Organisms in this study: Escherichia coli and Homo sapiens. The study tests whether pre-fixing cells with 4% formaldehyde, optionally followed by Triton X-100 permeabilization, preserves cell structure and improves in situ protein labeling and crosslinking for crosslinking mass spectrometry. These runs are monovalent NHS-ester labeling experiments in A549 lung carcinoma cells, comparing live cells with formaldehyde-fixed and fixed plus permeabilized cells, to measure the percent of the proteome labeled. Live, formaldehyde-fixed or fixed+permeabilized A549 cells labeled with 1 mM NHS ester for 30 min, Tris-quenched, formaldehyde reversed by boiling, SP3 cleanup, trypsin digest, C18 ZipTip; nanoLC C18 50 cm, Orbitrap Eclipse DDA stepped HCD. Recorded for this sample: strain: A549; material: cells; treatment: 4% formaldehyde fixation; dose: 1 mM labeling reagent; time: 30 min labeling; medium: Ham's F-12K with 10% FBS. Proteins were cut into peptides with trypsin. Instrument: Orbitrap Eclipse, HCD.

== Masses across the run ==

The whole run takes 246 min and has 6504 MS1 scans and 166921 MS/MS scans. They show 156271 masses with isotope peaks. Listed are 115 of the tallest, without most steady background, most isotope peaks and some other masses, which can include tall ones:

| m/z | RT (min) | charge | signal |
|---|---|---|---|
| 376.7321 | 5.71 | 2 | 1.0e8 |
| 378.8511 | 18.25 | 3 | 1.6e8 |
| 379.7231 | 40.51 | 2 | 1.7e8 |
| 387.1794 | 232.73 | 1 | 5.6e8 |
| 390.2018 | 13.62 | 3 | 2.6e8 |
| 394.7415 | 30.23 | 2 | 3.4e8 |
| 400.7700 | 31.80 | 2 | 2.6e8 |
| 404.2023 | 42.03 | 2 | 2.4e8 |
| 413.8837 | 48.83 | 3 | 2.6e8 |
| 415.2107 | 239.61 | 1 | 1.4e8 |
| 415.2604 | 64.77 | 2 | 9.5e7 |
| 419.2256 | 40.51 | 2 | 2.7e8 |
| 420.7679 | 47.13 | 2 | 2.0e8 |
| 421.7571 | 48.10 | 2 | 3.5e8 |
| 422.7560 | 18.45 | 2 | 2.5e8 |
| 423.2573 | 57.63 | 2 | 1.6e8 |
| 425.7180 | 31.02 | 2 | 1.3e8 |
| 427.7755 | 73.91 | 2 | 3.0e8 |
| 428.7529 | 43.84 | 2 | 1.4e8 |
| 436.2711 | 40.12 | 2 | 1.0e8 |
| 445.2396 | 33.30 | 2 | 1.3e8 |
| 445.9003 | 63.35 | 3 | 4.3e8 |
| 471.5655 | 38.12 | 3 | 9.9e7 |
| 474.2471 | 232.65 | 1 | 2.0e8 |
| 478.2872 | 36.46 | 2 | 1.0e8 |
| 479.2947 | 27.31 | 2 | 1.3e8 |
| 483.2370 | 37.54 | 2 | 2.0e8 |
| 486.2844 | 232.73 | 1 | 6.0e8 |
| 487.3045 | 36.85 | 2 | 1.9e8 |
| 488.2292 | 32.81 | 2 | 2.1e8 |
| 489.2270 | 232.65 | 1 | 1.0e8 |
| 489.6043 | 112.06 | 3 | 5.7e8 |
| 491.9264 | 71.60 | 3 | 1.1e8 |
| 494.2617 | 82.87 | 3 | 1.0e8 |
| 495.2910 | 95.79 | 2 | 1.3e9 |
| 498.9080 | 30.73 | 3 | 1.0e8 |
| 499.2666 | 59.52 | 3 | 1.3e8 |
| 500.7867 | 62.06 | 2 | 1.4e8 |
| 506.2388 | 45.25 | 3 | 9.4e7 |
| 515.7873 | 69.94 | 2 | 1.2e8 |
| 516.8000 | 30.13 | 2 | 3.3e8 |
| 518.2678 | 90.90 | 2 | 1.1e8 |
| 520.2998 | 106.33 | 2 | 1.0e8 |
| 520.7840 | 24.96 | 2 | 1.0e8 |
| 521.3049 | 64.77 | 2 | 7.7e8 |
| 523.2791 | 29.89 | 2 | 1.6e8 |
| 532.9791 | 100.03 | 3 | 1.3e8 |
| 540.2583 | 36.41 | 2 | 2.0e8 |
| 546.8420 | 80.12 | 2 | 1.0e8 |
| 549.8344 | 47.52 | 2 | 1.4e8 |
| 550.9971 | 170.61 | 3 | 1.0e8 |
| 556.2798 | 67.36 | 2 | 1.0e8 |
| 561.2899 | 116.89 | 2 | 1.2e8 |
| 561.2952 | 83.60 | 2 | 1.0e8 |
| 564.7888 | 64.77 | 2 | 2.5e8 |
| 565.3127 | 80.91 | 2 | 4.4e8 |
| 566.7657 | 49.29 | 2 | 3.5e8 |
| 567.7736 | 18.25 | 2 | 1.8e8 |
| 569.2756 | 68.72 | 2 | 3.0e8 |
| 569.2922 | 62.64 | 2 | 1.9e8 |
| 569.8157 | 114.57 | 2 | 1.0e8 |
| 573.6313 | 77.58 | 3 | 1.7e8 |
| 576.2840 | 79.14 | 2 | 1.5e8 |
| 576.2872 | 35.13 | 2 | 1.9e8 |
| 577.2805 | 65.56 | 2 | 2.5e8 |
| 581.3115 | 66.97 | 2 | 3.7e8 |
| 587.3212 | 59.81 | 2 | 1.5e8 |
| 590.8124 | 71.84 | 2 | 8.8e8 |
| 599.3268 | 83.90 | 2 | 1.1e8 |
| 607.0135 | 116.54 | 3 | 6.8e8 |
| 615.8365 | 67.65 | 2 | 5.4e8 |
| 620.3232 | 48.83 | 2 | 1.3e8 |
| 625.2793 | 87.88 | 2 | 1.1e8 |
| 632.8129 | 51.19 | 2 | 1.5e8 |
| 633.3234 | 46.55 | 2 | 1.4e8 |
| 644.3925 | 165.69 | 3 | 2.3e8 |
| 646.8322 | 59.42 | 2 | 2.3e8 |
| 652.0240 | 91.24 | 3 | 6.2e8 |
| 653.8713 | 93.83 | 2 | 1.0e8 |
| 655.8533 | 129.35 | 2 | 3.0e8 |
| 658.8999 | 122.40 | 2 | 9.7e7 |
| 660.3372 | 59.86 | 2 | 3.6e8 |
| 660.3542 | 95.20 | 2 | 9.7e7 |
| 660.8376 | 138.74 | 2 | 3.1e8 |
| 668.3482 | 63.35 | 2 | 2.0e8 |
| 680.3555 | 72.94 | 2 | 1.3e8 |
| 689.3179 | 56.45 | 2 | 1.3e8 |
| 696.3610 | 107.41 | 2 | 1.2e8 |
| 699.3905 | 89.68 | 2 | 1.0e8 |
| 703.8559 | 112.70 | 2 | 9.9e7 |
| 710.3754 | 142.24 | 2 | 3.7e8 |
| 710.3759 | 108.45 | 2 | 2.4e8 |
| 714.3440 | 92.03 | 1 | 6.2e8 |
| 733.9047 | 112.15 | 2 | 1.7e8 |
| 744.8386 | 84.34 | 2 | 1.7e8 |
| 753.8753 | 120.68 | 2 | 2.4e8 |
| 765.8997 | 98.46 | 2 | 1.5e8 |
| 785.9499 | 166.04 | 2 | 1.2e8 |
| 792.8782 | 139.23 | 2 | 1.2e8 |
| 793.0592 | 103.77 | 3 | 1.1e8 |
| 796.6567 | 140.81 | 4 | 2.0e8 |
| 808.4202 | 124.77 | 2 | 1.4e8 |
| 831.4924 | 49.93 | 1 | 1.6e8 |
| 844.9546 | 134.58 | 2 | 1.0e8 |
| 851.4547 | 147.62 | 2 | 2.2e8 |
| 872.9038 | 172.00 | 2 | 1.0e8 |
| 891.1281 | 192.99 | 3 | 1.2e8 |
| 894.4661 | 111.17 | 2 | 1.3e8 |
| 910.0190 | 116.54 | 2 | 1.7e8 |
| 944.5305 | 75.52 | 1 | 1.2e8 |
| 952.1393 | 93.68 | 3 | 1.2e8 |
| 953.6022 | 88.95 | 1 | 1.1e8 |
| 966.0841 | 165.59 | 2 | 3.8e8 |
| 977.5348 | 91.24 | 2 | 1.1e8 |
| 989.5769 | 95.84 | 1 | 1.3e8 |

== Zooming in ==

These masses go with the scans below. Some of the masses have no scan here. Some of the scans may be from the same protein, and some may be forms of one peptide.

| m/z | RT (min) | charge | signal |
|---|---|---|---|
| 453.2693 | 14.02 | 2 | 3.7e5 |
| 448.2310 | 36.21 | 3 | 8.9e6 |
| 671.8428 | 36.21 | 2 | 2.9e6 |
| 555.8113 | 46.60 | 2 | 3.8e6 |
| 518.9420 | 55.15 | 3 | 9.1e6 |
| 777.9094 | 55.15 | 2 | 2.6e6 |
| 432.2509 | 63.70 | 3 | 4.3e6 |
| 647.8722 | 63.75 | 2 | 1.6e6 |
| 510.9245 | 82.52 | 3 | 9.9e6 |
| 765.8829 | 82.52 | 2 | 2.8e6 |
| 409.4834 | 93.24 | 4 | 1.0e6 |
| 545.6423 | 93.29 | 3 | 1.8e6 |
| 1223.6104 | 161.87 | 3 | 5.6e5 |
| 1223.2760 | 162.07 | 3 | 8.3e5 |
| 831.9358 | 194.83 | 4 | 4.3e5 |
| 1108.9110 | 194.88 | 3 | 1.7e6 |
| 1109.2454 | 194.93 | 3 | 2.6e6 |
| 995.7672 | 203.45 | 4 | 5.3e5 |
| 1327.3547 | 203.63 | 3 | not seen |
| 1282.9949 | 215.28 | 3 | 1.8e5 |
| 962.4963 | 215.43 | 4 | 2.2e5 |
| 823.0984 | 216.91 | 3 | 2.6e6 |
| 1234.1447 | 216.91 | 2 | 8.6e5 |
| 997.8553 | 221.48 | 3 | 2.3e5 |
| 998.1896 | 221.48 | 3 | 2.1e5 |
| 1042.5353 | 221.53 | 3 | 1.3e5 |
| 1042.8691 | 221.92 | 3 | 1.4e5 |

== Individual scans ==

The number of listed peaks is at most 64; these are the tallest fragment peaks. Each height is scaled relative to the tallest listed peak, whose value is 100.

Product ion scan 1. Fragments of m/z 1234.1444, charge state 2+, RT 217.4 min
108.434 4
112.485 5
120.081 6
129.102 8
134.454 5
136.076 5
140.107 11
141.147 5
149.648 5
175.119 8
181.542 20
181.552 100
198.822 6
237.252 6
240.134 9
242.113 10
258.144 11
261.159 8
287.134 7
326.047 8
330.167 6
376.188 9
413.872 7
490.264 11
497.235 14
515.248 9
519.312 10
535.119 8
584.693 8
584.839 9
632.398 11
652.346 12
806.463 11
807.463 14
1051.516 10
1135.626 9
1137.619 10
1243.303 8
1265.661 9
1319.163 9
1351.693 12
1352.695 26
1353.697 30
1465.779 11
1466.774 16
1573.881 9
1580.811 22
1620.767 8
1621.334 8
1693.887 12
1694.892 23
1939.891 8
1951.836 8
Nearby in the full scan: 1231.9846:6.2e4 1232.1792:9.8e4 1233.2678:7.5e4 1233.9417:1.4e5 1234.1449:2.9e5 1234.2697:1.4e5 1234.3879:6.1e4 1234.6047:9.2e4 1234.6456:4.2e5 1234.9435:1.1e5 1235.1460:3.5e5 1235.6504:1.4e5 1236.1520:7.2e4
Peak labels:
- 497.235: b6-H2O
- 1351.693: y13
- 806.463: y8
- 632.398: y6
- 258.144: b3
- 519.312: y5
- 1135.626: y11
- 515.248: b6
- 240.134: b3-H2O
- 129.102: y1-H2O
- 120.081: imm. F
Best candidate: LGSAADFLLDISETDLSSLTASIK [strong, 90%]
From: Filamin-B (FLNB, O75369)

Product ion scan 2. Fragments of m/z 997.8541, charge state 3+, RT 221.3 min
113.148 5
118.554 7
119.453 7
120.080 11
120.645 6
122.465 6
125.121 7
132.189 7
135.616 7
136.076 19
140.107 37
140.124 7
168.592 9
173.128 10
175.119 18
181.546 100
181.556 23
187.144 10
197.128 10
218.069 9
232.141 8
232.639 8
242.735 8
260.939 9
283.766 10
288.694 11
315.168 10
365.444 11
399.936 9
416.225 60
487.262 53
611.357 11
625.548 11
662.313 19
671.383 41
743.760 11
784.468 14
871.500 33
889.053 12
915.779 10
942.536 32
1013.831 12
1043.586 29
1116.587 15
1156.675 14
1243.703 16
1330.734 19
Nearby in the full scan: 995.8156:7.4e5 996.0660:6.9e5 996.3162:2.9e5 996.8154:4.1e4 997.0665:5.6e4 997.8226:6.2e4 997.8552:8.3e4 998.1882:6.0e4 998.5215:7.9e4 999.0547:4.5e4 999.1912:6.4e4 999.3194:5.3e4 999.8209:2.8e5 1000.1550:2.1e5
Compared with scan 1, the neutral mass is about 524.27 Da heavier. Moved by the same mass: that scan's y5 to 1043.586 (y10 here), y6 to 1156.675 (y11 here), y8 to 1330.734 (y13 here).
Peak labels:
- 416.225: y4
- 487.262: y5
- 671.383: y6
- 871.500: y8
- 942.536: y9
- 1043.586: y10
- 1330.734: y13
- 662.313: b7
- 175.119: y1
- 1243.703: y12
- 1116.587: b11
- 1156.675: y11
- 784.468: y7
- 120.080: imm. F
- 232.141: y2
Best candidate: LGSAADFLLDISETDLSSLTASIK[Propionyl]APSGR [strong, 90%]
From: Filamin-B (FLNB, O75369)

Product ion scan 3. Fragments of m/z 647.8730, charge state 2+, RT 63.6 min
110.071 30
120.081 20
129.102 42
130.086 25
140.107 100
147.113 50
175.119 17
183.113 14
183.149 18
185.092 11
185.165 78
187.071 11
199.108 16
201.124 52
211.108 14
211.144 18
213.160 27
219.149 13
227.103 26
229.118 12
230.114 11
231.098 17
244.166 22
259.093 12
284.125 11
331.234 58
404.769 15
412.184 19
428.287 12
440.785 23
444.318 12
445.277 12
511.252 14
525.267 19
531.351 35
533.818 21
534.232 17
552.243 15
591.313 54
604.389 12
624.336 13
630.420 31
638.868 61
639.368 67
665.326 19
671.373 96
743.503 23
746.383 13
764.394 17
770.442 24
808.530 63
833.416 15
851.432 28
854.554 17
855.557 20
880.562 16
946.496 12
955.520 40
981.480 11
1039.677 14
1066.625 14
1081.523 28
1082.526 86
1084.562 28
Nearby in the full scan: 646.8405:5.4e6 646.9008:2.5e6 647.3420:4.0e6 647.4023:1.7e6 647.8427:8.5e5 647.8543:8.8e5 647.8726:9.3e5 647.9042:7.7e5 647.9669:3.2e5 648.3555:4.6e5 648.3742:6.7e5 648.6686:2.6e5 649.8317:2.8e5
Peak labels:
- 639.368: precursor-H2O 2+ isotope
- 638.868: precursor-H2O 2+
- 331.234: y2
- 201.124: a2
- 147.113: y1
- 129.102: y1-H2O
- 531.351: y4
- 630.420: y5
- 110.071: imm. H
- 851.432: b8
- 130.086: y1-NH3
- 743.503: y6
- 440.785: y7 2+
- 533.818: y9 2+
- 665.326: b6
- 534.232: b5-H2O
- 764.394: b7
- 880.562: y7
- 552.243: b5
- 833.416: b8-H2O
- 1066.625: y9
- 211.108: b2-H2O
- 746.383: b7-H2O
- 229.118: b2
- 946.496: b9-H2O
- 444.318: y3
Best candidate: EVGEHLVSIK[Propionyl]K [strong, 90%]
From: Filamin-B (FLNB, O75369)

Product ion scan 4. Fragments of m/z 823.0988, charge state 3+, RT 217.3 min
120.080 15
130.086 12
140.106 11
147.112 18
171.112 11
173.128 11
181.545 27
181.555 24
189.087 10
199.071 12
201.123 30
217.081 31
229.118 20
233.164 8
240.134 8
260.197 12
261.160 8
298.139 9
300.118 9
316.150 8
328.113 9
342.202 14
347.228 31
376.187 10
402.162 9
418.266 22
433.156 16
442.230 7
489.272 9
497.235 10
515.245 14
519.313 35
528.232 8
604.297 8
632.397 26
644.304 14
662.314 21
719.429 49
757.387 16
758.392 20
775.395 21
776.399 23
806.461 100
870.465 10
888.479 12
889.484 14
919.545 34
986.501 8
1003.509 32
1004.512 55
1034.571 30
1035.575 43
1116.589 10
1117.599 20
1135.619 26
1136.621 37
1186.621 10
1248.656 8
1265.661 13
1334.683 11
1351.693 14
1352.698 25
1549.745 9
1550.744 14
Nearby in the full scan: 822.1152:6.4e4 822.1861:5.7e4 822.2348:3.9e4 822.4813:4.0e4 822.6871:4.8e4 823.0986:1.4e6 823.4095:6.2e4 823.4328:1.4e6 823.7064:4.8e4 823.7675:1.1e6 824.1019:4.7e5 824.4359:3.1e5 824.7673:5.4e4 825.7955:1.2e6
The same neutral mass as scan 1, in a different charge state and at about the same time. The peaks in common include that scan's b6, y5, y6, y8, y11 and y13.
Peak labels:
- 806.461: y8
- 719.429: y7
- 519.313: y5
- 919.545: y9
- 1003.509: b10
- 217.081: int SE
- 347.228: y3
- 1034.571: y10
- 201.123: y4-NH3 2+
- 632.397: y6
- 1135.619: y11
- 418.266: y4
- 775.395: b8
- 662.314: b7
- 1117.599: y11-H2O
- 229.118: int LD
- 147.112: y1
- 757.387: b8-H2O
- 433.156: int SETD
- 120.080: imm. F
- 515.245: b6
- 644.304: b7-H2O
- 1351.693: y13
- 342.202: int LLD
- 199.071: int SE-H2O
- 260.197: y2
- 888.479: b9
- 130.086: y1-NH3
- 171.112: b2
- 870.465: b9-H2O
- 376.187: int DFL
- 1116.589: b11
- 497.235: b6-H2O
- 189.087: int SE-CO
- 489.272: int DFLL
- 298.139: int DIS-H2O
- 233.164: int FL-CO
- 261.160: int FL
- 240.134: b3-H2O
- 316.150: int DIS
Best candidate: LGSAADFLLDISETDLSSLTASIK [very strong, 99%]
From: Filamin-B (FLNB, O75369)

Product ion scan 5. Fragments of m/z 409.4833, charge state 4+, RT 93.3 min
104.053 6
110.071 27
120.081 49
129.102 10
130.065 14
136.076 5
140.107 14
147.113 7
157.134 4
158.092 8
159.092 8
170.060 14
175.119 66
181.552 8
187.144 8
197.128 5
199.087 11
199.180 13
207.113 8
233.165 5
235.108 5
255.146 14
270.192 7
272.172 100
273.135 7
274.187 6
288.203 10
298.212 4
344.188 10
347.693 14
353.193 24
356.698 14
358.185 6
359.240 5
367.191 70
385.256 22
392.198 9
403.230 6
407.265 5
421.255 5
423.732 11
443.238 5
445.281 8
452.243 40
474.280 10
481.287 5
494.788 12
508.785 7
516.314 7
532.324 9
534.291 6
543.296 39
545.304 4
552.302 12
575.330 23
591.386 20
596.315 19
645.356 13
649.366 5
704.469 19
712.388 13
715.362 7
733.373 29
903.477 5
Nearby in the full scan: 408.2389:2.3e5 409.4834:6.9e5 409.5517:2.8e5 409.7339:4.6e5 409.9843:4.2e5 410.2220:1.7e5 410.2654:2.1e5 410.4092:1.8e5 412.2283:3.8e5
Peak labels:
- 272.172: y2
- 367.191: b6 2+
- 175.119: y1
- 120.081: imm. F
- 452.243: b8 2+
- 543.296: b10-H2O 2+
- 733.373: b6
- 110.071: imm. H
- 385.256: y3
- 596.315: b5
- 255.146: y2-NH3
- 552.302: b10 2+
- 423.732: b7 2+
- 532.324: y4
- 158.092: y1-NH3
- 207.113: int SF-CO
- 270.192: b2
- 508.785: b9 2+
- 715.362: b6-H2O
- 358.185: b6-H2O 2+
- 443.238: b8-H2O 2+
- 903.477: b8
- 235.108: int SF
- 421.255: int HIGI
- 481.287: b4
Best candidate: RLPNN[Deamidated]HIGISFIPR [strong, 85%]; alternatively RLPN[Deamidated]NHIGISFIPR [very weak, 15%]
From: Filamin-B (FLNB, O75369)

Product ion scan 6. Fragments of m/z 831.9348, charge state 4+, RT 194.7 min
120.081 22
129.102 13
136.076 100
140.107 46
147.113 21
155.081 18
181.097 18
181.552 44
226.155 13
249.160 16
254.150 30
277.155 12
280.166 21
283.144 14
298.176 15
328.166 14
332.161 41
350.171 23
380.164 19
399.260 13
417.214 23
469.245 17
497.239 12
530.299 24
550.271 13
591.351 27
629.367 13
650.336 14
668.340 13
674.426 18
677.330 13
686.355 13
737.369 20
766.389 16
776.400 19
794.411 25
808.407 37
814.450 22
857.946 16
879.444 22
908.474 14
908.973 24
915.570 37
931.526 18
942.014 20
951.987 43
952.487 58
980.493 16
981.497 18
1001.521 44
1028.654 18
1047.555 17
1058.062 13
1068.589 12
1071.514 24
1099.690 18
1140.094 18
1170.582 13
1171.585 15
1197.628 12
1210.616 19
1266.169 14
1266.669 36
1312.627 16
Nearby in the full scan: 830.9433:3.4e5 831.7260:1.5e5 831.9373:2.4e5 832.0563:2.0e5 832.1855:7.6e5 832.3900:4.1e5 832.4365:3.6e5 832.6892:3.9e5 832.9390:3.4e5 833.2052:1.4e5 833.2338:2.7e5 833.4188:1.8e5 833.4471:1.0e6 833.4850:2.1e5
Peak labels:
- 136.076: imm. Y
- 952.487: y17 2+ isotope
- 1001.521: y18 2+
- 951.987: y17 2+
- 332.161: b3-H2O
- 1266.669: y23 2+ isotope
- 254.150: int VPG
- 591.351: y5
- 794.411: b7
- 908.973: y16 2+ isotope
- 530.299: int PGVYI
- 417.214: int PGVY
- 350.171: b3
- 120.081: imm. F
- 814.450: y8-H2O
- 147.113: y1
- 280.166: int PTV-H2O
- 1210.616: b11
- 776.400: b7-H2O
- 931.526: y9
- 1047.555: b10
- 469.245: a4
- 857.946: y15 2+
- 298.176: int PTV
- 1266.169: y23 2+
- 908.474: y16 2+
- 677.330: b6-H2O
- 629.367: int PGVYIV
- 129.102: y1-H2O
- 1058.062: y19 2+
- 1068.589: y10
- 1197.628: y11
- 497.239: b4
Best candidate: VSYFPTVPGVYIVSTK[Propionyl]FADEHVPGSPFTVK [strong, 85%]
From: Filamin-B (FLNB, O75369)

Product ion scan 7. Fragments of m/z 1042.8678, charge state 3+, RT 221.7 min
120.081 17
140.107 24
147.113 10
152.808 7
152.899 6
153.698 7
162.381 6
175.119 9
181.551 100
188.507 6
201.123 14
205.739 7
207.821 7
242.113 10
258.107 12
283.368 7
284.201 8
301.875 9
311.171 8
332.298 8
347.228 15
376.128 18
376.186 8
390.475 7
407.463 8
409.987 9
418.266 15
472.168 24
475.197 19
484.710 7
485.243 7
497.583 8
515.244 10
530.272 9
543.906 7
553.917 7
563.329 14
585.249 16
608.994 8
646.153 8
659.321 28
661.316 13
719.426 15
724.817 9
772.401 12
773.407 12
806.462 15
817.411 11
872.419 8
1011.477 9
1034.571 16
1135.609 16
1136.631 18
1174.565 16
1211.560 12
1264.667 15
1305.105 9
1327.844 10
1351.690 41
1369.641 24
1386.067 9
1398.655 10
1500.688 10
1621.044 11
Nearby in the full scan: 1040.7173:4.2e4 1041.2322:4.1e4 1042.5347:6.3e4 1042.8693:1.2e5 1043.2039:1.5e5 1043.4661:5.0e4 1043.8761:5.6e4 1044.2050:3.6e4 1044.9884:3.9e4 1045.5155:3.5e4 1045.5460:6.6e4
Compared with scan 4, the neutral mass is about 659.31 Da heavier. The peaks in common include scan 4's y1, y3, y4, y7, y8, y10, y11 and y13. Shifted by that mass: scan 4's b6 to 1174.565 (b11 here).
Peak labels:
- 1351.690: y13
- 475.197: b4
- 376.128: b3
- 120.081: imm. F
- 1174.565: b11
- 1034.571: y10
- 1135.609: y11
- 347.228: y3
- 1264.667: y12
- 418.266: y4
- 719.426: y7
- 806.462: y8
- 201.123: y4-NH3 2+
- 661.316: b12 2+
- 773.407: b6
- 258.107: int AAD
- 147.113: y1
- 530.272: b10 2+
- 376.186: int DFL
Best candidate: C[Carbamidomethyl]SQVK[Carbamidomethyl]LGSAADFLLDISETDLSSLTASIK [moderate, 65%]
From: Filamin-B (FLNB, O75369), if the peptide is right

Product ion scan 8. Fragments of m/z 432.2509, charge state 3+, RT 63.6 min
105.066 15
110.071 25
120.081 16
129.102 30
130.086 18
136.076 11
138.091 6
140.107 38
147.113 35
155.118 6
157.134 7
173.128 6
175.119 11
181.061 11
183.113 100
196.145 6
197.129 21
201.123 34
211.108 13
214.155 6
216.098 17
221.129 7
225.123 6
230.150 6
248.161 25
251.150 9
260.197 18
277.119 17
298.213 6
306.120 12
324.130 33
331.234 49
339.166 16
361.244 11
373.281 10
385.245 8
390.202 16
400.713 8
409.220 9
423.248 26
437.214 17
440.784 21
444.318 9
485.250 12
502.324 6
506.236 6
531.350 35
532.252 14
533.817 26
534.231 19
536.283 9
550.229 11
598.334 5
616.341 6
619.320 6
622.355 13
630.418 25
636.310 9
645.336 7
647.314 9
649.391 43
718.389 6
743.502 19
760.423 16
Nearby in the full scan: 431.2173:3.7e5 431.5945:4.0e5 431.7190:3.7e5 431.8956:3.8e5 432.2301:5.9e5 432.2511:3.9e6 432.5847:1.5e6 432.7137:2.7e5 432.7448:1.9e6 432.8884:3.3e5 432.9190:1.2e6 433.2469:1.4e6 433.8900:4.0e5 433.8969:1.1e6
Same neutral mass as scan 3, in a different charge state and at about the same time. Recurring here: that scan's y1, y2, y3, y4, y5, y6, y7 2+ and y9 2+.
Peak labels:
- 331.234: y2
- 147.113: y1
- 531.350: y4
- 201.123: a2
- 324.130: int GEH
- 129.102: y1-H2O
- 533.817: y9 2+
- 110.071: imm. H
- 630.418: y5
- 440.784: y7 2+
- 534.231: b5-H2O
- 743.502: y6
- 130.086: y1-NH3
- 437.214: int GEHL
- 211.108: b2-H2O
- 306.120: int GEH-H2O
- 647.314: b6-H2O
- 444.318: y3
- 385.245: int SIK[Propionyl]
Best candidate: EVGEHLVSIK[Propionyl]K [strong, 90%]
From: Filamin-B (FLNB, O75369)

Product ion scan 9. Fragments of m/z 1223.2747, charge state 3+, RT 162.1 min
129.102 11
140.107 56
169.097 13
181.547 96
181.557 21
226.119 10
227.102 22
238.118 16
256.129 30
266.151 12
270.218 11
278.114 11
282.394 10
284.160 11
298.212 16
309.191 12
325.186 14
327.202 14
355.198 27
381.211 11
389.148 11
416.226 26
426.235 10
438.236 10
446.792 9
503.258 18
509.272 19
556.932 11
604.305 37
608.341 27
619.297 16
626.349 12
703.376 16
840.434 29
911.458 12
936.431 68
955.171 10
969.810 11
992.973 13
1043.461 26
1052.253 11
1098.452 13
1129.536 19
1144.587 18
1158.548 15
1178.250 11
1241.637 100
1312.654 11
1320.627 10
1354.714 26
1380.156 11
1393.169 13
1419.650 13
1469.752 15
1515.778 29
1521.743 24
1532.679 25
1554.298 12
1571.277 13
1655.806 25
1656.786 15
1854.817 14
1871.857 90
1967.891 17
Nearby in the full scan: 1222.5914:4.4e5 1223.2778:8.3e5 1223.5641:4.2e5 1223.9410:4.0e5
Peak labels:
- 1871.857: y18
- 936.431: y18 2+
- 604.305: y6
- 256.129: b3
- 840.434: y8
- 608.341: b7-H2O
- 355.198: b4
- 416.226: y4
- 1532.679: y15
- 227.102: int PE
- 1129.536: y11
- 509.272: b6-H2O
- 503.258: y5
- 238.118: b3-H2O
- 703.376: y7
- 298.212: int LK[Propionyl]
- 1158.548: b12
- 327.202: a4
- 1854.817: y18-NH3
- 992.973: y19 2+
- 169.097: b2
- 266.151: int PSV-H2O
- 626.349: b7
- 389.148: int IC[Carbamidomethyl]D
- 270.218: int LK[Propionyl]-CO
- 284.160: int PSV
- 1312.654: y24 2+
- 426.235: b5
Best candidate: APSVATVGSIC[Carbamidomethyl]DLNLK[Propionyl]IPEINSSDMSAHVTSPSGR at M+1 [moderate, 80%]; alternatively APSVATVGSIC[Carbamidomethyl]DLN[Deamidated]LK[Propionyl]IPEINSSDMSAHVTSPSGR [very weak, 10%]
From: Filamin-B (FLNB, O75369)

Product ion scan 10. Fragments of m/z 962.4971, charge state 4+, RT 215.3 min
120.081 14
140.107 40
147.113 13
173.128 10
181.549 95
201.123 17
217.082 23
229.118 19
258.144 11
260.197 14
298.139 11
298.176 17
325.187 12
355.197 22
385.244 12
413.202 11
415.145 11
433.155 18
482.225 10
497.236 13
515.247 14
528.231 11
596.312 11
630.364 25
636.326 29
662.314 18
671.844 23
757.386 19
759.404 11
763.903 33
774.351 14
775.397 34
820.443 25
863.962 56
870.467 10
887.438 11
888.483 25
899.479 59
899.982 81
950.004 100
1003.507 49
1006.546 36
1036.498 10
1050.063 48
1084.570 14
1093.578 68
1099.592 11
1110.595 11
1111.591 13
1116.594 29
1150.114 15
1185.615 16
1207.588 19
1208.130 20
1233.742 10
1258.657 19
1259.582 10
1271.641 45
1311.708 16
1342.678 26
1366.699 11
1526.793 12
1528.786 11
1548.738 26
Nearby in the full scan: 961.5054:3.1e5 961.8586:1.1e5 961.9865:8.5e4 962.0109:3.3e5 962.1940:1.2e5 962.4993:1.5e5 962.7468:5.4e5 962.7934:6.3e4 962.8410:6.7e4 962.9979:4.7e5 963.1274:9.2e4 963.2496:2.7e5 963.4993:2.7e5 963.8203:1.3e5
Compared with scan 2, this peptide measures about 855.42 Da heavier. The peaks in common include that scan's b7 and b11. Shifted by that mass: scan 2's y4 to 1271.641 (y11 here), y5 to 1342.678 (y12 here), y6 to 1526.793 (y13 here).
Peak labels:
- 950.004: y17 2+
- 899.982: y16 2+ isotope
- 1093.578: y20 2+
- 899.479: y16 2+
- 863.962: y15 2+
- 1003.507: b10
- 1050.063: y19 2+
- 1271.641: y11
- 1006.546: y18 2+
- 775.397: b8
- 763.903: y13 2+
- 636.326: y11 2+
- 1116.594: b11
- 1548.738: b15
- 1342.678: y12
- 630.364: y5
- 820.443: y14 2+
- 888.483: b9
- 671.844: y12 2+
- 217.082: int SE
- 229.118: int LD
- 757.386: b8-H2O
- 662.314: b7
- 433.155: int SETD
- 201.123: int IS
- 1185.615: b12-H2O
- 1150.114: y21 2+
- 515.247: b6
- 260.197: y2
- 120.081: imm. F
- 1084.570: y20-H2O 2+
- 497.236: b6-H2O
- 1111.591: y30 3+
- 147.113: y1
- 385.244: int SIK[Propionyl]
- 1526.793: y13
- 258.144: b3
- 759.404: y6
- 173.128: int IS-CO
- 870.467: b9-H2O
Best candidate: LGSAADFLLDISETDLSSLTASIK[Propionyl]APSGRDEPC[Carbamidomethyl]LLK [strong, 90%]
From: Filamin-B (FLNB, O75369)

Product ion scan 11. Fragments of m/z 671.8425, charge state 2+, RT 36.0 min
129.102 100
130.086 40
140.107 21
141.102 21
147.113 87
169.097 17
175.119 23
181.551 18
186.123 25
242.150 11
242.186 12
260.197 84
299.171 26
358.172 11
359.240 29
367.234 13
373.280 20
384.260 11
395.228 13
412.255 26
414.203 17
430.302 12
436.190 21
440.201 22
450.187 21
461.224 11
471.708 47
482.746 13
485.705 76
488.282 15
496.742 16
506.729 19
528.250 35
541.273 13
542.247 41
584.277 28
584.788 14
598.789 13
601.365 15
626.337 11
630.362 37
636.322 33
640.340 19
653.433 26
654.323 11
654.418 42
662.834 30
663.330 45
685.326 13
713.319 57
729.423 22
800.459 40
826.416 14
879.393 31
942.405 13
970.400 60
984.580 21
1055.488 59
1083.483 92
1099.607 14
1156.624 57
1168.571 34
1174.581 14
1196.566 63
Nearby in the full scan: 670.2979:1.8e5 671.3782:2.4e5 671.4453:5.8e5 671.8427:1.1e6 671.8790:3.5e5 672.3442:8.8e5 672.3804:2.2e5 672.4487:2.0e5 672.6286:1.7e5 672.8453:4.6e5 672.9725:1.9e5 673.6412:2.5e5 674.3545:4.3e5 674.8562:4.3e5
Against scan 10, this peptide measures about 2504.29 Da lighter. The peaks in common include scan 10's y1, y2, y5 and y11 2+.
Peak labels:
- 129.102: y1-H2O
- 1083.483: b10
- 147.113: y1
- 260.197: y2
- 485.705: b9 2+
- 1196.566: b11
- 970.400: b9
- 1055.488: a10
- 713.319: b7
- 663.330: precursor-NH3 2+
- 542.247: b10 2+
- 130.086: y1-NH3
- 630.362: y5
- 1168.571: a11
- 636.322: y11 2+
- 662.834: precursor-H2O 2+
- 584.277: b6
- 141.102: a2
- 373.280: y3
- 169.097: b2
- 1174.581: y10
- 598.789: b11 2+
- 942.405: a9
- 685.326: a7
- 242.186: y2-H2O
Best candidate: APSGRDEPC[Carbamidomethyl]LLK [very strong, 99%]
From: Filamin-B (FLNB, O75369)

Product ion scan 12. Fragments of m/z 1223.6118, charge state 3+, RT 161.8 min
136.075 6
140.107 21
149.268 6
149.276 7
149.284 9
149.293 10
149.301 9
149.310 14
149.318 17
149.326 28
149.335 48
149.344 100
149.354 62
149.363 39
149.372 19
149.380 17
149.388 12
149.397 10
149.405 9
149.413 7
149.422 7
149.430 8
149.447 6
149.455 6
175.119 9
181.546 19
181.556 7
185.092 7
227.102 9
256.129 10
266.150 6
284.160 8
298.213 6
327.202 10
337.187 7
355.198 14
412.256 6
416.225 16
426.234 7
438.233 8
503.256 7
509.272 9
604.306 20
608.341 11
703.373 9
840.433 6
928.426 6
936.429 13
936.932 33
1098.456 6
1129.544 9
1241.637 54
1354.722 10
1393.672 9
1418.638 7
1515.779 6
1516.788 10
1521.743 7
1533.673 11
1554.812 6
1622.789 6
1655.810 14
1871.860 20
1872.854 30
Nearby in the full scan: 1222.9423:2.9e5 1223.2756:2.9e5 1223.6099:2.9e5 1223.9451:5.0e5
Peak labels:
- 936.932: y18 2+ isotope
- 1872.854: y18 isotope
- 604.306: y6
- 1871.860: y18
- 416.225: y4
- 355.198: b4
- 936.429: y18 2+
- 608.341: b7-H2O
- 256.129: b3
- 327.202: a4
- 1129.544: y11
- 509.272: b6-H2O
- 703.373: y7
- 175.119: y1
- 337.187: b4-H2O
- 503.256: y5
- 1418.638: y14
- 426.234: b5
- 840.433: y8
Best candidate: APSVATVGSIC[Carbamidomethyl]DLNLK[Propionyl]IPEINSSDMSAHVTSPSGR at M+2 [weak, 40%]
From: Filamin-B (FLNB, O75369), if the peptide is right

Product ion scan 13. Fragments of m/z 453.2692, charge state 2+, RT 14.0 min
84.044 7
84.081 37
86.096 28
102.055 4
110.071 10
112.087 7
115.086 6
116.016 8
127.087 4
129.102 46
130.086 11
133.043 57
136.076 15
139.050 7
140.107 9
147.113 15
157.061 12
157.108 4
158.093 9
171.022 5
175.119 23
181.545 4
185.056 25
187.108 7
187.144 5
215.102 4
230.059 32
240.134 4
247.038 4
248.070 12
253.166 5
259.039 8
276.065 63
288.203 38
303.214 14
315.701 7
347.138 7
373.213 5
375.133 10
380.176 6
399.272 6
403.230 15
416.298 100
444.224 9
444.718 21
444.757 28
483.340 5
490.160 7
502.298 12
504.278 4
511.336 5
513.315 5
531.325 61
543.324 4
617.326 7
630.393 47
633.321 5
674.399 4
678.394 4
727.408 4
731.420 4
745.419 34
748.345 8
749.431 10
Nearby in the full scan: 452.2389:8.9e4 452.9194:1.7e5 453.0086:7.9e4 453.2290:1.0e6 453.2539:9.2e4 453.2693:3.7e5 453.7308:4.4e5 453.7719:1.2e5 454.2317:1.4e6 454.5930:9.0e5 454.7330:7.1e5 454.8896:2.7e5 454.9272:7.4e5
Peak labels:
- 444.757: precursor-NH3 2+
- 175.119: y1
- 136.076: imm. Y
- 749.431: y6
- 158.093: y1-NH3
- 112.087: imm. R-NH3
- 511.336: b4
- 483.340: a4
- 731.420: b6
- 674.399: b5
- 157.108: y1-H2O
- 678.394: y5
Best candidate: RAK[Propionyl]VYGR [weak, 40%]
From: Filamin-B (FLNB, O75369), if the peptide is right

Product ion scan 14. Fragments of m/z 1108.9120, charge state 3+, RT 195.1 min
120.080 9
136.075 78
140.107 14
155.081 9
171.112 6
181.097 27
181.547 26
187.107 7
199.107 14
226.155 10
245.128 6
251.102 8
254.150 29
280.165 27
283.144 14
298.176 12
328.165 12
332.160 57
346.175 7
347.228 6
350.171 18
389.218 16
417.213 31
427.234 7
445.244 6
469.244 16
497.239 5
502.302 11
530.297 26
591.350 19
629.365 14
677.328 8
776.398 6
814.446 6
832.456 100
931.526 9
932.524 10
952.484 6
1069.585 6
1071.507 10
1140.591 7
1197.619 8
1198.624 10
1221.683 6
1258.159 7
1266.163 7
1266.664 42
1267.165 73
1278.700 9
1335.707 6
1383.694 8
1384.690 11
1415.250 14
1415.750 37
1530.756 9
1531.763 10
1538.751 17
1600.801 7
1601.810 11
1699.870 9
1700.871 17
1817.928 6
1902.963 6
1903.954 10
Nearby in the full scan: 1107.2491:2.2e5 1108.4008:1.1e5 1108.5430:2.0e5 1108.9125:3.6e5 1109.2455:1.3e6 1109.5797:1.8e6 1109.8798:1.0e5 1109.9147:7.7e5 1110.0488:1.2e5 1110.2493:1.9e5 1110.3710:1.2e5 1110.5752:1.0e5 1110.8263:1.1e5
Peak labels:
- 832.456: y8
- 136.075: imm. Y
- 332.160: b3-H2O
- 417.213: int PGVY
- 254.150: int VPG
- 280.165: int PTV-H2O
- 530.297: int PGVYI
- 591.350: y5
- 350.171: b3
- 469.244: a4
- 629.365: int PGVYIV
- 298.176: int PTV
- 328.165: int FPT-H2O
- 1384.690: y13 isotope
- 1903.954: y17 isotope
- 1198.624: y11 isotope
- 932.524: y9 isotope
- 1531.763: b28-NH3 2+
- 931.526: y9
- 120.080: imm. F
- 1530.756: y14
- 1383.694: y13
- 1197.619: y11
- 677.328: b6-H2O
- 1266.163: y23 2+
- 346.175: int FPT
- 187.107: b2
- 776.398: b7-H2O
- 814.446: y8-H2O
- 445.244: int FPTV
- 347.228: y3
- 1902.963: y17
- 497.239: b4
Best candidate: VSYFPTVPGVYIVSTK[Propionyl]FADEHVPGSPFTVK [weak, 40%]
From: Filamin-B (FLNB, O75369), if the peptide is right

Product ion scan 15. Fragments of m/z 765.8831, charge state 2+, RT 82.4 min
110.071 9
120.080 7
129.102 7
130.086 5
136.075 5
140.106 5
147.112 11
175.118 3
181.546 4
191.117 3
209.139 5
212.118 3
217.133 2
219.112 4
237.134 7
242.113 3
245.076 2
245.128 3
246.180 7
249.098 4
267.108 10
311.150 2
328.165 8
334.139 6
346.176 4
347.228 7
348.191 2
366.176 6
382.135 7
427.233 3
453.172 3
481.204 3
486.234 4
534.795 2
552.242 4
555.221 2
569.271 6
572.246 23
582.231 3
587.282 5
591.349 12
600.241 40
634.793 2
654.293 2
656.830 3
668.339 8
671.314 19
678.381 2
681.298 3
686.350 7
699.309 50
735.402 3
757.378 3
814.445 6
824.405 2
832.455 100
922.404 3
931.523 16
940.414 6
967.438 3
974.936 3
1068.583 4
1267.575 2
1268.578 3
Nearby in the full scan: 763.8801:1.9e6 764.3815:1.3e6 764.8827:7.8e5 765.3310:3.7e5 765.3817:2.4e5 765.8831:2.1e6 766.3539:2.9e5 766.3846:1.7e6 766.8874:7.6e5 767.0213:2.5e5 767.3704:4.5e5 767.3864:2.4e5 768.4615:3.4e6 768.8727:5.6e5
Compared with scan 6, this peptide measures about 1793.96 Da lighter. The peaks in common include that scan's y1, y5, y9 and y10.
Peak labels:
- 832.455: y8
- 699.309: b6
- 600.241: b5
- 572.246: a5
- 671.314: a6
- 931.523: y9
- 591.349: y5
- 147.112: y1
- 267.108: int EH
- 110.071: imm. H
- 328.165: int PFT-H2O
- 237.134: int HV
- 347.228: y3
- 129.102: y1-H2O
- 120.080: imm. F
- 246.180: y2
- 382.135: int DEH
- 814.445: y8-H2O
- 366.176: int EHV
- 940.414: b9
- 334.139: b3
- 209.139: int HV-CO
- 130.086: y1-NH3
- 587.282: int PGSPFT
- 486.234: int PGSPF
- 219.112: b2
- 249.098: int EH-H2O
- 346.176: int PFT
- 1068.583: y10
- 582.231: b5-H2O
- 735.402: y7
- 453.172: int ADEH
- 481.204: int DEHV
- 245.128: int PF
- 922.404: b9-H2O
- 681.298: b6-H2O
- 656.830: y12 2+
- 1268.578: b12-H2O isotope
- 242.113: int PGS
- 191.117: a2
- 217.133: int PF-CO
- 245.076: int DE
- 348.191: int FTV
- 1267.575: b12-H2O
- 534.795: y10 2+
- 678.381: y6
Best candidate: FADEHVPGSPFTVK [very strong, 99%]
From: Filamin-B (FLNB, O75369)

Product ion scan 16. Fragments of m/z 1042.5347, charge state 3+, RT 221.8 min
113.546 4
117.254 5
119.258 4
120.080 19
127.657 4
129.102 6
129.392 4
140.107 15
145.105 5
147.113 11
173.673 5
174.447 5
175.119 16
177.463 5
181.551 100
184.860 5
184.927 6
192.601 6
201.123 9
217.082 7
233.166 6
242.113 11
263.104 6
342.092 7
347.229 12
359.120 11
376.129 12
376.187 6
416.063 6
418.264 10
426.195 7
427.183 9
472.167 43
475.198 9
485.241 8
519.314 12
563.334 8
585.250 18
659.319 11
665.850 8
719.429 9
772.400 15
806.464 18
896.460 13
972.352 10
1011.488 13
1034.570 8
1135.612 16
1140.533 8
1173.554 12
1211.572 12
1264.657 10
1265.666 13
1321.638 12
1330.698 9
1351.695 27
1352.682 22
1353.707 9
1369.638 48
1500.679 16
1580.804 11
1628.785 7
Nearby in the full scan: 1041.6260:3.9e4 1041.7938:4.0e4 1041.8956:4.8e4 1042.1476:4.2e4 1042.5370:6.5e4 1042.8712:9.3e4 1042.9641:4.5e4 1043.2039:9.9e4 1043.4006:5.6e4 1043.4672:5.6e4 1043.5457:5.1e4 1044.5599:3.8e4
Compared with scan 4, this peptide measures about 658.31 Da heavier. The peaks in common include that scan's y3, y4, y5, y7, y8, y10, y11 and y13. Shifted by that mass: scan 4's b6 to 1173.554 (b11 here).
Peak labels:
- 1351.695: y13
- 120.080: imm. F
- 806.464: y8
- 1135.612: y11
- 772.400: b6
- 1265.666: y12 isotope
- 376.129: b3
- 347.229: y3
- 519.314: y5
- 1173.554: b11
- 659.319: b5
- 147.113: y1
- 1264.657: y12
- 418.264: y4
- 475.198: b4
- 201.123: y4-NH3 2+
- 719.429: y7
- 1034.570: y10
- 485.241: b9-H2O 2+
- 376.187: int DFL
- 129.102: y1-H2O
Best candidate: C[Carbamidomethyl]SQVK[Propionyl]LGSAADFLLDISETDLSSLTASIK [strong, 90%]
From: Filamin-B (FLNB, O75369)

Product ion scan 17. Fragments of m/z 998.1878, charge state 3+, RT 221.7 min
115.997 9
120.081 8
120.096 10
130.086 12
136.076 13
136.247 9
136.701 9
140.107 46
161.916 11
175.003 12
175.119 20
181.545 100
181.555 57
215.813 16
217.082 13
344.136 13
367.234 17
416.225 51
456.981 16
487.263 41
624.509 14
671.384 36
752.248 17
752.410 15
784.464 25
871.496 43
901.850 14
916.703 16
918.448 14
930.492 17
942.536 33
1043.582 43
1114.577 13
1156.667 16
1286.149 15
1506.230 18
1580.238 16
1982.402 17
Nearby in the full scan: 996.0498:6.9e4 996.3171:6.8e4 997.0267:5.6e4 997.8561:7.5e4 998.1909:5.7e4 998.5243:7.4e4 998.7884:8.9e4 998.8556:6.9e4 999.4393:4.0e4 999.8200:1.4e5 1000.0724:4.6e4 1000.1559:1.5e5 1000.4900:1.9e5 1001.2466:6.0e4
Peak labels:
- 416.225: y4
- 1043.582: y10
- 871.496: y8
- 487.263: y5
- 671.384: y6
- 942.536: y9
- 784.464: y7
- 175.119: y1
- 1156.667: y11
- 120.081: imm. F
Best candidate: LGSAADFLLDISETDLSSLTASIK[Propionyl]APSGR at M+1 [weak, 40%]
From: Filamin-B (FLNB, O75369), if the peptide is right

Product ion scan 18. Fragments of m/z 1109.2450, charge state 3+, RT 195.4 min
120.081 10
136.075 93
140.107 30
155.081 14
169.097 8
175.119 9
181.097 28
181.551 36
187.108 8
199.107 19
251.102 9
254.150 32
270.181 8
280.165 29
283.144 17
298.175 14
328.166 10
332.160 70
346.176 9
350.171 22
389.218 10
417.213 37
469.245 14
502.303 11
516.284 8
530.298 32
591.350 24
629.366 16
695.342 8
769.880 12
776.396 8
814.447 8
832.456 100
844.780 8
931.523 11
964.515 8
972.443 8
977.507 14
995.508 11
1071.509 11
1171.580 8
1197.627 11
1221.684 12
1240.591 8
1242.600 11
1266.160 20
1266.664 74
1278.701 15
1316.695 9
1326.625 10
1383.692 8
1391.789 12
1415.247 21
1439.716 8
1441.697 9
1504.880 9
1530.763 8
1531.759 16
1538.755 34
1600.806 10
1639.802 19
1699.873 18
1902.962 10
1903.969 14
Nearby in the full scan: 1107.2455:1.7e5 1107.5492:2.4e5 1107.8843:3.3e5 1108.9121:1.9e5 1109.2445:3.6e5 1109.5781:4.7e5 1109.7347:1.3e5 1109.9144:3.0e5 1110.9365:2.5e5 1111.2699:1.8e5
Peak labels:
- 832.456: y8
- 136.075: imm. Y
- 1266.664: y23 2+
- 332.160: b3-H2O
- 417.213: int PGVY
- 254.150: int VPG
- 530.298: int PGVYI
- 280.165: int PTV-H2O
- 181.097: int PT-H2O
- 591.350: y5
- 350.171: b3
- 1415.247: y26 2+
- 199.107: int PT
- 629.366: int PGVYIV
- 1531.759: b28-H2O 2+
- 1903.969: y17
- 298.175: int PTV
- 155.081: int PG
- 931.523: y9
- 1197.627: y11
- 328.166: int FPT-H2O
- 120.081: imm. F
- 251.102: int SY
- 346.176: int FPT
- 814.447: y8-H2O
- 169.097: b2-H2O
- 1383.692: y13
- 187.108: b2
- 776.396: b7-H2O
- 695.342: b6
- 1530.763: y14
Best candidate: VSYFPTVPGVYIVSTK[Carbamidomethyl]FADEHVPGSPFTVK [weak, 40%]
From: Filamin-B (FLNB, O75369), if the peptide is right

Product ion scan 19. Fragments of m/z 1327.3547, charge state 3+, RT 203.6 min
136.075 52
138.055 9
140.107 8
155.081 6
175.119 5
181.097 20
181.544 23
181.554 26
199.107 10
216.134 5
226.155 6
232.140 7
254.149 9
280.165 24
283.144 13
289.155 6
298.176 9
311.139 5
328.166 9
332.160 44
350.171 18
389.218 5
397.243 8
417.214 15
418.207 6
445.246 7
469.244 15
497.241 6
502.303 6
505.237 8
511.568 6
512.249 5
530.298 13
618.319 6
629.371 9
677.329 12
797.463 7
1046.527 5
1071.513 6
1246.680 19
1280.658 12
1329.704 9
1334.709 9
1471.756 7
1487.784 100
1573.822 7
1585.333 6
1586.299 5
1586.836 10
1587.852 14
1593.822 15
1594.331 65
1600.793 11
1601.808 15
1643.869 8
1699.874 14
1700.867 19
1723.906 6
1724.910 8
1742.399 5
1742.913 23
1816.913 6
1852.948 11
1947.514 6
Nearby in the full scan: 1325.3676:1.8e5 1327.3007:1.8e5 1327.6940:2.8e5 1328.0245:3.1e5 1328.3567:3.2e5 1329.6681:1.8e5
Peak labels:
- 1487.784: y14
- 136.075: imm. Y
- 332.160: b3-H2O
- 280.165: int PTV-H2O
- 181.097: y3 2+
- 1246.680: y11
- 350.171: b3
- 417.214: int PGVY
- 469.244: a4
- 1593.822: y29 2+
- 1587.852: y15 isotope
- 283.144: int YF-CO
- 530.298: int PGVYI
- 677.329: b6-H2O
- 1852.948: y17
- 199.107: int PT
- 1586.836: y15
- 254.149: int VPG
- 298.176: int PTV
- 505.237: y5
- 1724.910: y16 isotope
- 232.140: y2
- 445.246: int FPTV
- 1585.333: y29-NH3 2+
- 155.081: int PG
- 1723.906: y16
- 418.207: y4
- 497.241: b4
- 618.319: y6
- 1742.399: y32 2+
- 175.119: y1
- 311.139: int YF
Best candidate: VSYFPTVPGVYIVSTK[Propionyl]FADEHVPGSPFTVK[Propionyl]ISGEGR [very weak, 30%]
From: Filamin-B (FLNB, O75369), if the peptide is right

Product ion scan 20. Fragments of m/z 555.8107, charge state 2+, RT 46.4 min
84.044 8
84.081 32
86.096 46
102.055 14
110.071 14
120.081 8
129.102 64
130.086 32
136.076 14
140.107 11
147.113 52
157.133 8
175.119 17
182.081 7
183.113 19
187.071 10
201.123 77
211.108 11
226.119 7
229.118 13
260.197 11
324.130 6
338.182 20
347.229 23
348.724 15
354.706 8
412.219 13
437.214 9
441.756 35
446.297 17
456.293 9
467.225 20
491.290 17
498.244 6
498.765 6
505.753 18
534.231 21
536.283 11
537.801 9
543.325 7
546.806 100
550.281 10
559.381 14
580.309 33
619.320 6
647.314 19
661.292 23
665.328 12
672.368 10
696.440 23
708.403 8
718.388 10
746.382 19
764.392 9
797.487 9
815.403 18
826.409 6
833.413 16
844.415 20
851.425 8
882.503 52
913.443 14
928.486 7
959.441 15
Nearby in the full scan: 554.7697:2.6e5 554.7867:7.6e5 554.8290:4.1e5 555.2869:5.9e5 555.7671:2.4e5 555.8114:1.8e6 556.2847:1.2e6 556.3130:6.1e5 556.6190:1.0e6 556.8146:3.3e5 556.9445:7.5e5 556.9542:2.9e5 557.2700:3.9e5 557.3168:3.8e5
Relative to scan 8, this peptide measures about 184.12 Da lighter. Shared peaks include scan 8's y1. Shifted by that mass, divided by the ion's charge: that scan's y3 to 260.197 (y2 here), y4 to 347.229 (y3 here), y5 to 446.297 (y4 here), y6 to 559.381 (y5 here), y7 2+ to 348.724 (y6 2+ here).
Peak labels:
- 546.806: precursor-H2O 2+
- 201.123: a2
- 129.102: y1-H2O
- 882.503: y8
- 147.113: y1
- 86.096: imm. L/I
- 441.756: y8 2+
- 130.086: y1-NH3
- 84.081: imm. K-NH3
- 696.440: y6
- 347.229: y3
- 534.231: b5-H2O
- 746.382: b7-H2O
- 647.314: b6-H2O
- 491.290: y9 2+
- 446.297: y4
- 833.413: b8-H2O
- 348.724: y6 2+
- 102.055: a1
- 559.381: y5
- 110.071: imm. H
- 229.118: b2
- 665.328: b6
- 260.197: y2
- 211.108: b2-H2O
- 187.071: int GE
- 764.392: b7
- 437.214: int GEHL
- 84.044: imm. E-H2O
- 851.425: b8
- 324.130: int GEH
Best candidate: EVGEHLVSIK [very strong, 99%]
From: Filamin-B (FLNB, O75369)
Likely also present: RVSISEGDDKIEYR, charge 3, m/z 556.28; its peaks: y1 175.119, y2 338.182, b4 456.293, y3 467.225, b5 543.325, y4 580.309, b6 672.368, y5 708.403, b8 844.415, b9 959.441

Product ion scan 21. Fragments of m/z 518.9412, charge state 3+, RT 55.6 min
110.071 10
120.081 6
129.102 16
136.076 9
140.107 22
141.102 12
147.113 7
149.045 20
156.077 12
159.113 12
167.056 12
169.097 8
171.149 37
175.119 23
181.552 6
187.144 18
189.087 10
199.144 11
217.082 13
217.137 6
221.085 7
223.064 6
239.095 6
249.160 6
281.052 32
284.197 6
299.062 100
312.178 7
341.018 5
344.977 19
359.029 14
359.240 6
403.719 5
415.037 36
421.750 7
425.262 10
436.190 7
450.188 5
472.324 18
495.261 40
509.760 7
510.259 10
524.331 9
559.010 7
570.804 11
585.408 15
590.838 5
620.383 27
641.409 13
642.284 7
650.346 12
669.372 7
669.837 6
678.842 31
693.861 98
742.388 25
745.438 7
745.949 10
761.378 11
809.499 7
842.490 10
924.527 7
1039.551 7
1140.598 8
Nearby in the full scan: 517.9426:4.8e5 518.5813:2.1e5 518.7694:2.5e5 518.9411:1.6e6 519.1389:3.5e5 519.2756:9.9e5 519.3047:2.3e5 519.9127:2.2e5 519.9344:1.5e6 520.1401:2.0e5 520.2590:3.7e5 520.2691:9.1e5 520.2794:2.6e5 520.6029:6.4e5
Against scan 11, the neutral mass is about 212.13 Da heavier. The peaks in common include that scan's b2. Shifted by that mass, divided by the ion's charge: scan 11's y1 to 359.240 (y2 here), y2 to 472.324 (y3 here), y3 to 585.408 (y4 here), y5 to 842.490 (y6 here), y11 2+ to 742.388 (y12 2+ here).
Peak labels:
- 693.861: y11 2+
- 495.261: y12 3+
- 742.388: y12 2+
- 175.119: y1
- 472.324: y3
- 585.408: y4
- 141.102: a2
- 650.346: y10 2+
- 842.490: y6
- 169.097: b2
- 745.438: y5
- 421.750: y6 2+
- 642.284: int PSGRDE
- 359.240: y2
Best candidate: APSGRDEPC[Carbamidomethyl]LLK[Propionyl]R [strong, 90%]
From: Filamin-B (FLNB, O75369)

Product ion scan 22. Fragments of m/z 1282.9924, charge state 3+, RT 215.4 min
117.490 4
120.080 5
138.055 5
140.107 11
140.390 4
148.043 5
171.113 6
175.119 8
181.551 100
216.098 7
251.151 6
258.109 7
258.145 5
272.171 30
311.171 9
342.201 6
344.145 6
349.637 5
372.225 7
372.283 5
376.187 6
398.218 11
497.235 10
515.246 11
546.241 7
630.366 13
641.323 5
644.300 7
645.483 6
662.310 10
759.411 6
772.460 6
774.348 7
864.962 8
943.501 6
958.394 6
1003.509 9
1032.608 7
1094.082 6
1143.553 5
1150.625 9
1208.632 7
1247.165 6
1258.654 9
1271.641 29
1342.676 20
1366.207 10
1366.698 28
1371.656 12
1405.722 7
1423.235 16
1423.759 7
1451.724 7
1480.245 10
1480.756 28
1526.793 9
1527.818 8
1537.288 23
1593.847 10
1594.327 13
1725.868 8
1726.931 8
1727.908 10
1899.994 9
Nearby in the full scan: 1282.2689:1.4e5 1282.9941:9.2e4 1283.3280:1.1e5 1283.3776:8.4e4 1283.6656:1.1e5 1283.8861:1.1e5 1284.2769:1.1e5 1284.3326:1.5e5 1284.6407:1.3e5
Peak labels:
- 1271.641: y11
- 1480.756: y27 2+ isotope
- 1366.698: y25 2+ isotope
- 1342.676: y12
- 630.366: y5
- 515.246: b6
- 497.235: b6-H2O
- 662.310: b7
- 1480.245: y27 2+
- 1366.207: y25 2+
- 311.171: b4-H2O
- 1526.793: y13
- 1003.509: b10
- 1726.931: y15
- 258.109: int AAD
- 644.300: b7-H2O
- 216.098: int GSA
- 342.201: int LLD
- 759.411: y6
- 171.113: b2
- 376.187: int DFL
- 258.145: b3
- 120.080: imm. F
Best candidate: LGSAADFLLDISETDLSSLTASIK[Propionyl]APSGRDEPC[Carbamidomethyl]LLK [weak, 40%]
From: Filamin-B (FLNB, O75369), if the peptide is right

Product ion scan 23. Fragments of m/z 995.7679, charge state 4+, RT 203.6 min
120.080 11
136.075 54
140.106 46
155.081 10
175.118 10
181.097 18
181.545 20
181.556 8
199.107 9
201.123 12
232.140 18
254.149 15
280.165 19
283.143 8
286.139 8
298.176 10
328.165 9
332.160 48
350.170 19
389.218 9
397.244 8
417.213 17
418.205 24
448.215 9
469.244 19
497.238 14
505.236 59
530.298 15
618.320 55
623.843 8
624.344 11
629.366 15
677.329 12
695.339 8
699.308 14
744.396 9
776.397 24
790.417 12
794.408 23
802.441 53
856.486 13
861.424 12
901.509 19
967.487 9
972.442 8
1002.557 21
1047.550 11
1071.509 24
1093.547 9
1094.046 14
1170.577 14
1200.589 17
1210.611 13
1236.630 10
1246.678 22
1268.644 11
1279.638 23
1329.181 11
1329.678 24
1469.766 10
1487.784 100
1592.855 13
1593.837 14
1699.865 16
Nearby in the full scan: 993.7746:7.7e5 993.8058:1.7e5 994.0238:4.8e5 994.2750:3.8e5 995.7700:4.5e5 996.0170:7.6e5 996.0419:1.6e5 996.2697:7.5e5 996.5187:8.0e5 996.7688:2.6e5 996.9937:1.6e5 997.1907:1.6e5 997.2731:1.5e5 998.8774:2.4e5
Against scan 6, this peptide measures about 655.33 Da heavier. Shared peaks include that scan's b3, b4, b7, b10 and b11. Shifted by that mass, divided by the ion's charge: that scan's y1 to 802.441 (y7 here), y5 to 1246.678 (y11 here), y17 2+ to 1279.638 (y23 2+ here), y18 2+ to 1329.181 (y24 2+ here), y23 2+ to 1593.837 (y29 2+ here).
Peak labels:
- 1487.784: y14
- 505.236: y5
- 618.320: y6
- 136.075: imm. Y
- 802.441: y7
- 332.160: b3-H2O
- 1329.678: y24 2+ isotope
- 418.205: y4
- 776.397: b7-H2O
- 794.408: b7
- 1279.638: y23 2+
- 1246.678: y11
- 1002.557: y9
- 350.170: b3
- 901.509: y8
- 280.165: int PTV-H2O
- 469.244: a4
- 181.097: y3 2+
- 232.140: y2
- 417.213: int PGVY
- 629.366: int PFTVK[Propionyl]
- 530.298: int PGVYI
- 254.149: int VPG
- 1593.837: y29 2+
- 497.238: b4
- 1094.046: y20 2+ isotope
- 1210.611: b11
- 677.329: b6-H2O
- 201.123: int TV
- 1329.181: y24 2+
- 624.344: y11 2+ isotope
- 120.080: imm. F
- 1047.550: b10
- 298.176: int PTV
- 1469.766: y14-H2O
- 155.081: int PG
- 175.118: y1
- 744.396: y14 2+
- 199.107: int PT
- 1093.547: y20 2+
- 623.843: y11 2+
- 695.339: b6
Best candidate: VSYFPTVPGVYIVSTK[Propionyl]FADEHVPGSPFTVK[Propionyl]ISGEGR [strong, 90%]
From: Filamin-B (FLNB, O75369)

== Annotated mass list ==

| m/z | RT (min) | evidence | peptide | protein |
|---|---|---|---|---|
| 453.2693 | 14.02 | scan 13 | RAK[Propionyl]VYGR (only a guess) | FLNB, if the peptide is right |
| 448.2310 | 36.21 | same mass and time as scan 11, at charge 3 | APSGRDEPC[Carbamidomethyl]LLK | FLNB |
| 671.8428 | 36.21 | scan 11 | APSGRDEPC[Carbamidomethyl]LLK | FLNB |
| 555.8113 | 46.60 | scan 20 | EVGEHLVSIK | FLNB |
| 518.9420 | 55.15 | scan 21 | APSGRDEPC[Carbamidomethyl]LLK[Propionyl]R | FLNB |
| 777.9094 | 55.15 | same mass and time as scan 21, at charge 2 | APSGRDEPC[Carbamidomethyl]LLK[Propionyl]R | FLNB |
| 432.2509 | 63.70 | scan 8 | EVGEHLVSIK[Propionyl]K | FLNB |
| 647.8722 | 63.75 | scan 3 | EVGEHLVSIK[Propionyl]K | FLNB |
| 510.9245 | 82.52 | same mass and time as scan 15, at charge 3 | FADEHVPGSPFTVK | FLNB |
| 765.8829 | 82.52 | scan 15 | FADEHVPGSPFTVK | FLNB |
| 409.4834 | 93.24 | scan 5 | RLPNN[Deamidated]HIGISFIPR (site uncertain) | FLNB |
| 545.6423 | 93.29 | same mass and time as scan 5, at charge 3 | RLPNN[Deamidated]HIGISFIPR (site uncertain) | FLNB |
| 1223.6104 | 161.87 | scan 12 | APSVATVGSIC[Carbamidomethyl]DLNLK[Propionyl]IPEINSSDMSAHVTSPSGR at M+2 (only a guess) | FLNB, if the peptide is right |
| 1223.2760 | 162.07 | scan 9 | APSVATVGSIC[Carbamidomethyl]DLNLK[Propionyl]IPEINSSDMSAHVTSPSGR at M+1 (uncertain) | FLNB |
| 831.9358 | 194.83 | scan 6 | VSYFPTVPGVYIVSTK[Propionyl]FADEHVPGSPFTVK | FLNB |
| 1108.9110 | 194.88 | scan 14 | VSYFPTVPGVYIVSTK[Propionyl]FADEHVPGSPFTVK (only a guess) | FLNB, if the peptide is right |
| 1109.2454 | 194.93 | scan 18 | VSYFPTVPGVYIVSTK[Carbamidomethyl]FADEHVPGSPFTVK (only a guess) | FLNB, if the peptide is right |
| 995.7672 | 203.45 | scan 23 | VSYFPTVPGVYIVSTK[Propionyl]FADEHVPGSPFTVK[Propionyl]ISGEGR | FLNB |
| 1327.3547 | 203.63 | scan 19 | VSYFPTVPGVYIVSTK[Propionyl]FADEHVPGSPFTVK[Propionyl]ISGEGR (only a guess) | FLNB, if the peptide is right |
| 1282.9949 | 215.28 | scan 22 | LGSAADFLLDISETDLSSLTASIK[Propionyl]APSGRDEPC[Carbamidomethyl]LLK (only a guess) | FLNB, if the peptide is right |
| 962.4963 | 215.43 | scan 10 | LGSAADFLLDISETDLSSLTASIK[Propionyl]APSGRDEPC[Carbamidomethyl]LLK | FLNB |
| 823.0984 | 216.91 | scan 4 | LGSAADFLLDISETDLSSLTASIK | FLNB |
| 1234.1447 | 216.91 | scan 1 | LGSAADFLLDISETDLSSLTASIK | FLNB |
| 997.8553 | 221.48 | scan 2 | LGSAADFLLDISETDLSSLTASIK[Propionyl]APSGR | FLNB |
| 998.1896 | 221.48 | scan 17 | LGSAADFLLDISETDLSSLTASIK[Propionyl]APSGR at M+1 (only a guess) | FLNB, if the peptide is right |
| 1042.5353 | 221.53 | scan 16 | C[Carbamidomethyl]SQVK[Propionyl]LGSAADFLLDISETDLSSLTASIK | FLNB |
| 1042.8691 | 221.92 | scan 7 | C[Carbamidomethyl]SQVK[Carbamidomethyl]LGSAADFLLDISETDLSSLTASIK (uncertain) | FLNB, if the peptide is right |

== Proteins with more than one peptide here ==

- Scans 1, 2, 3, 4, 5, 6, 8, 9, 10, 11, 15, 16, 20, 21 and 23: 13 peptides of Filamin-B (FLNB, O75369). These scans cover residues 1915-1980, 2059-2094 and 2105-2139 of its 2602 residues. Scans 7, 12, 13, 14, 17, 18, 19 and 22 may belong here too.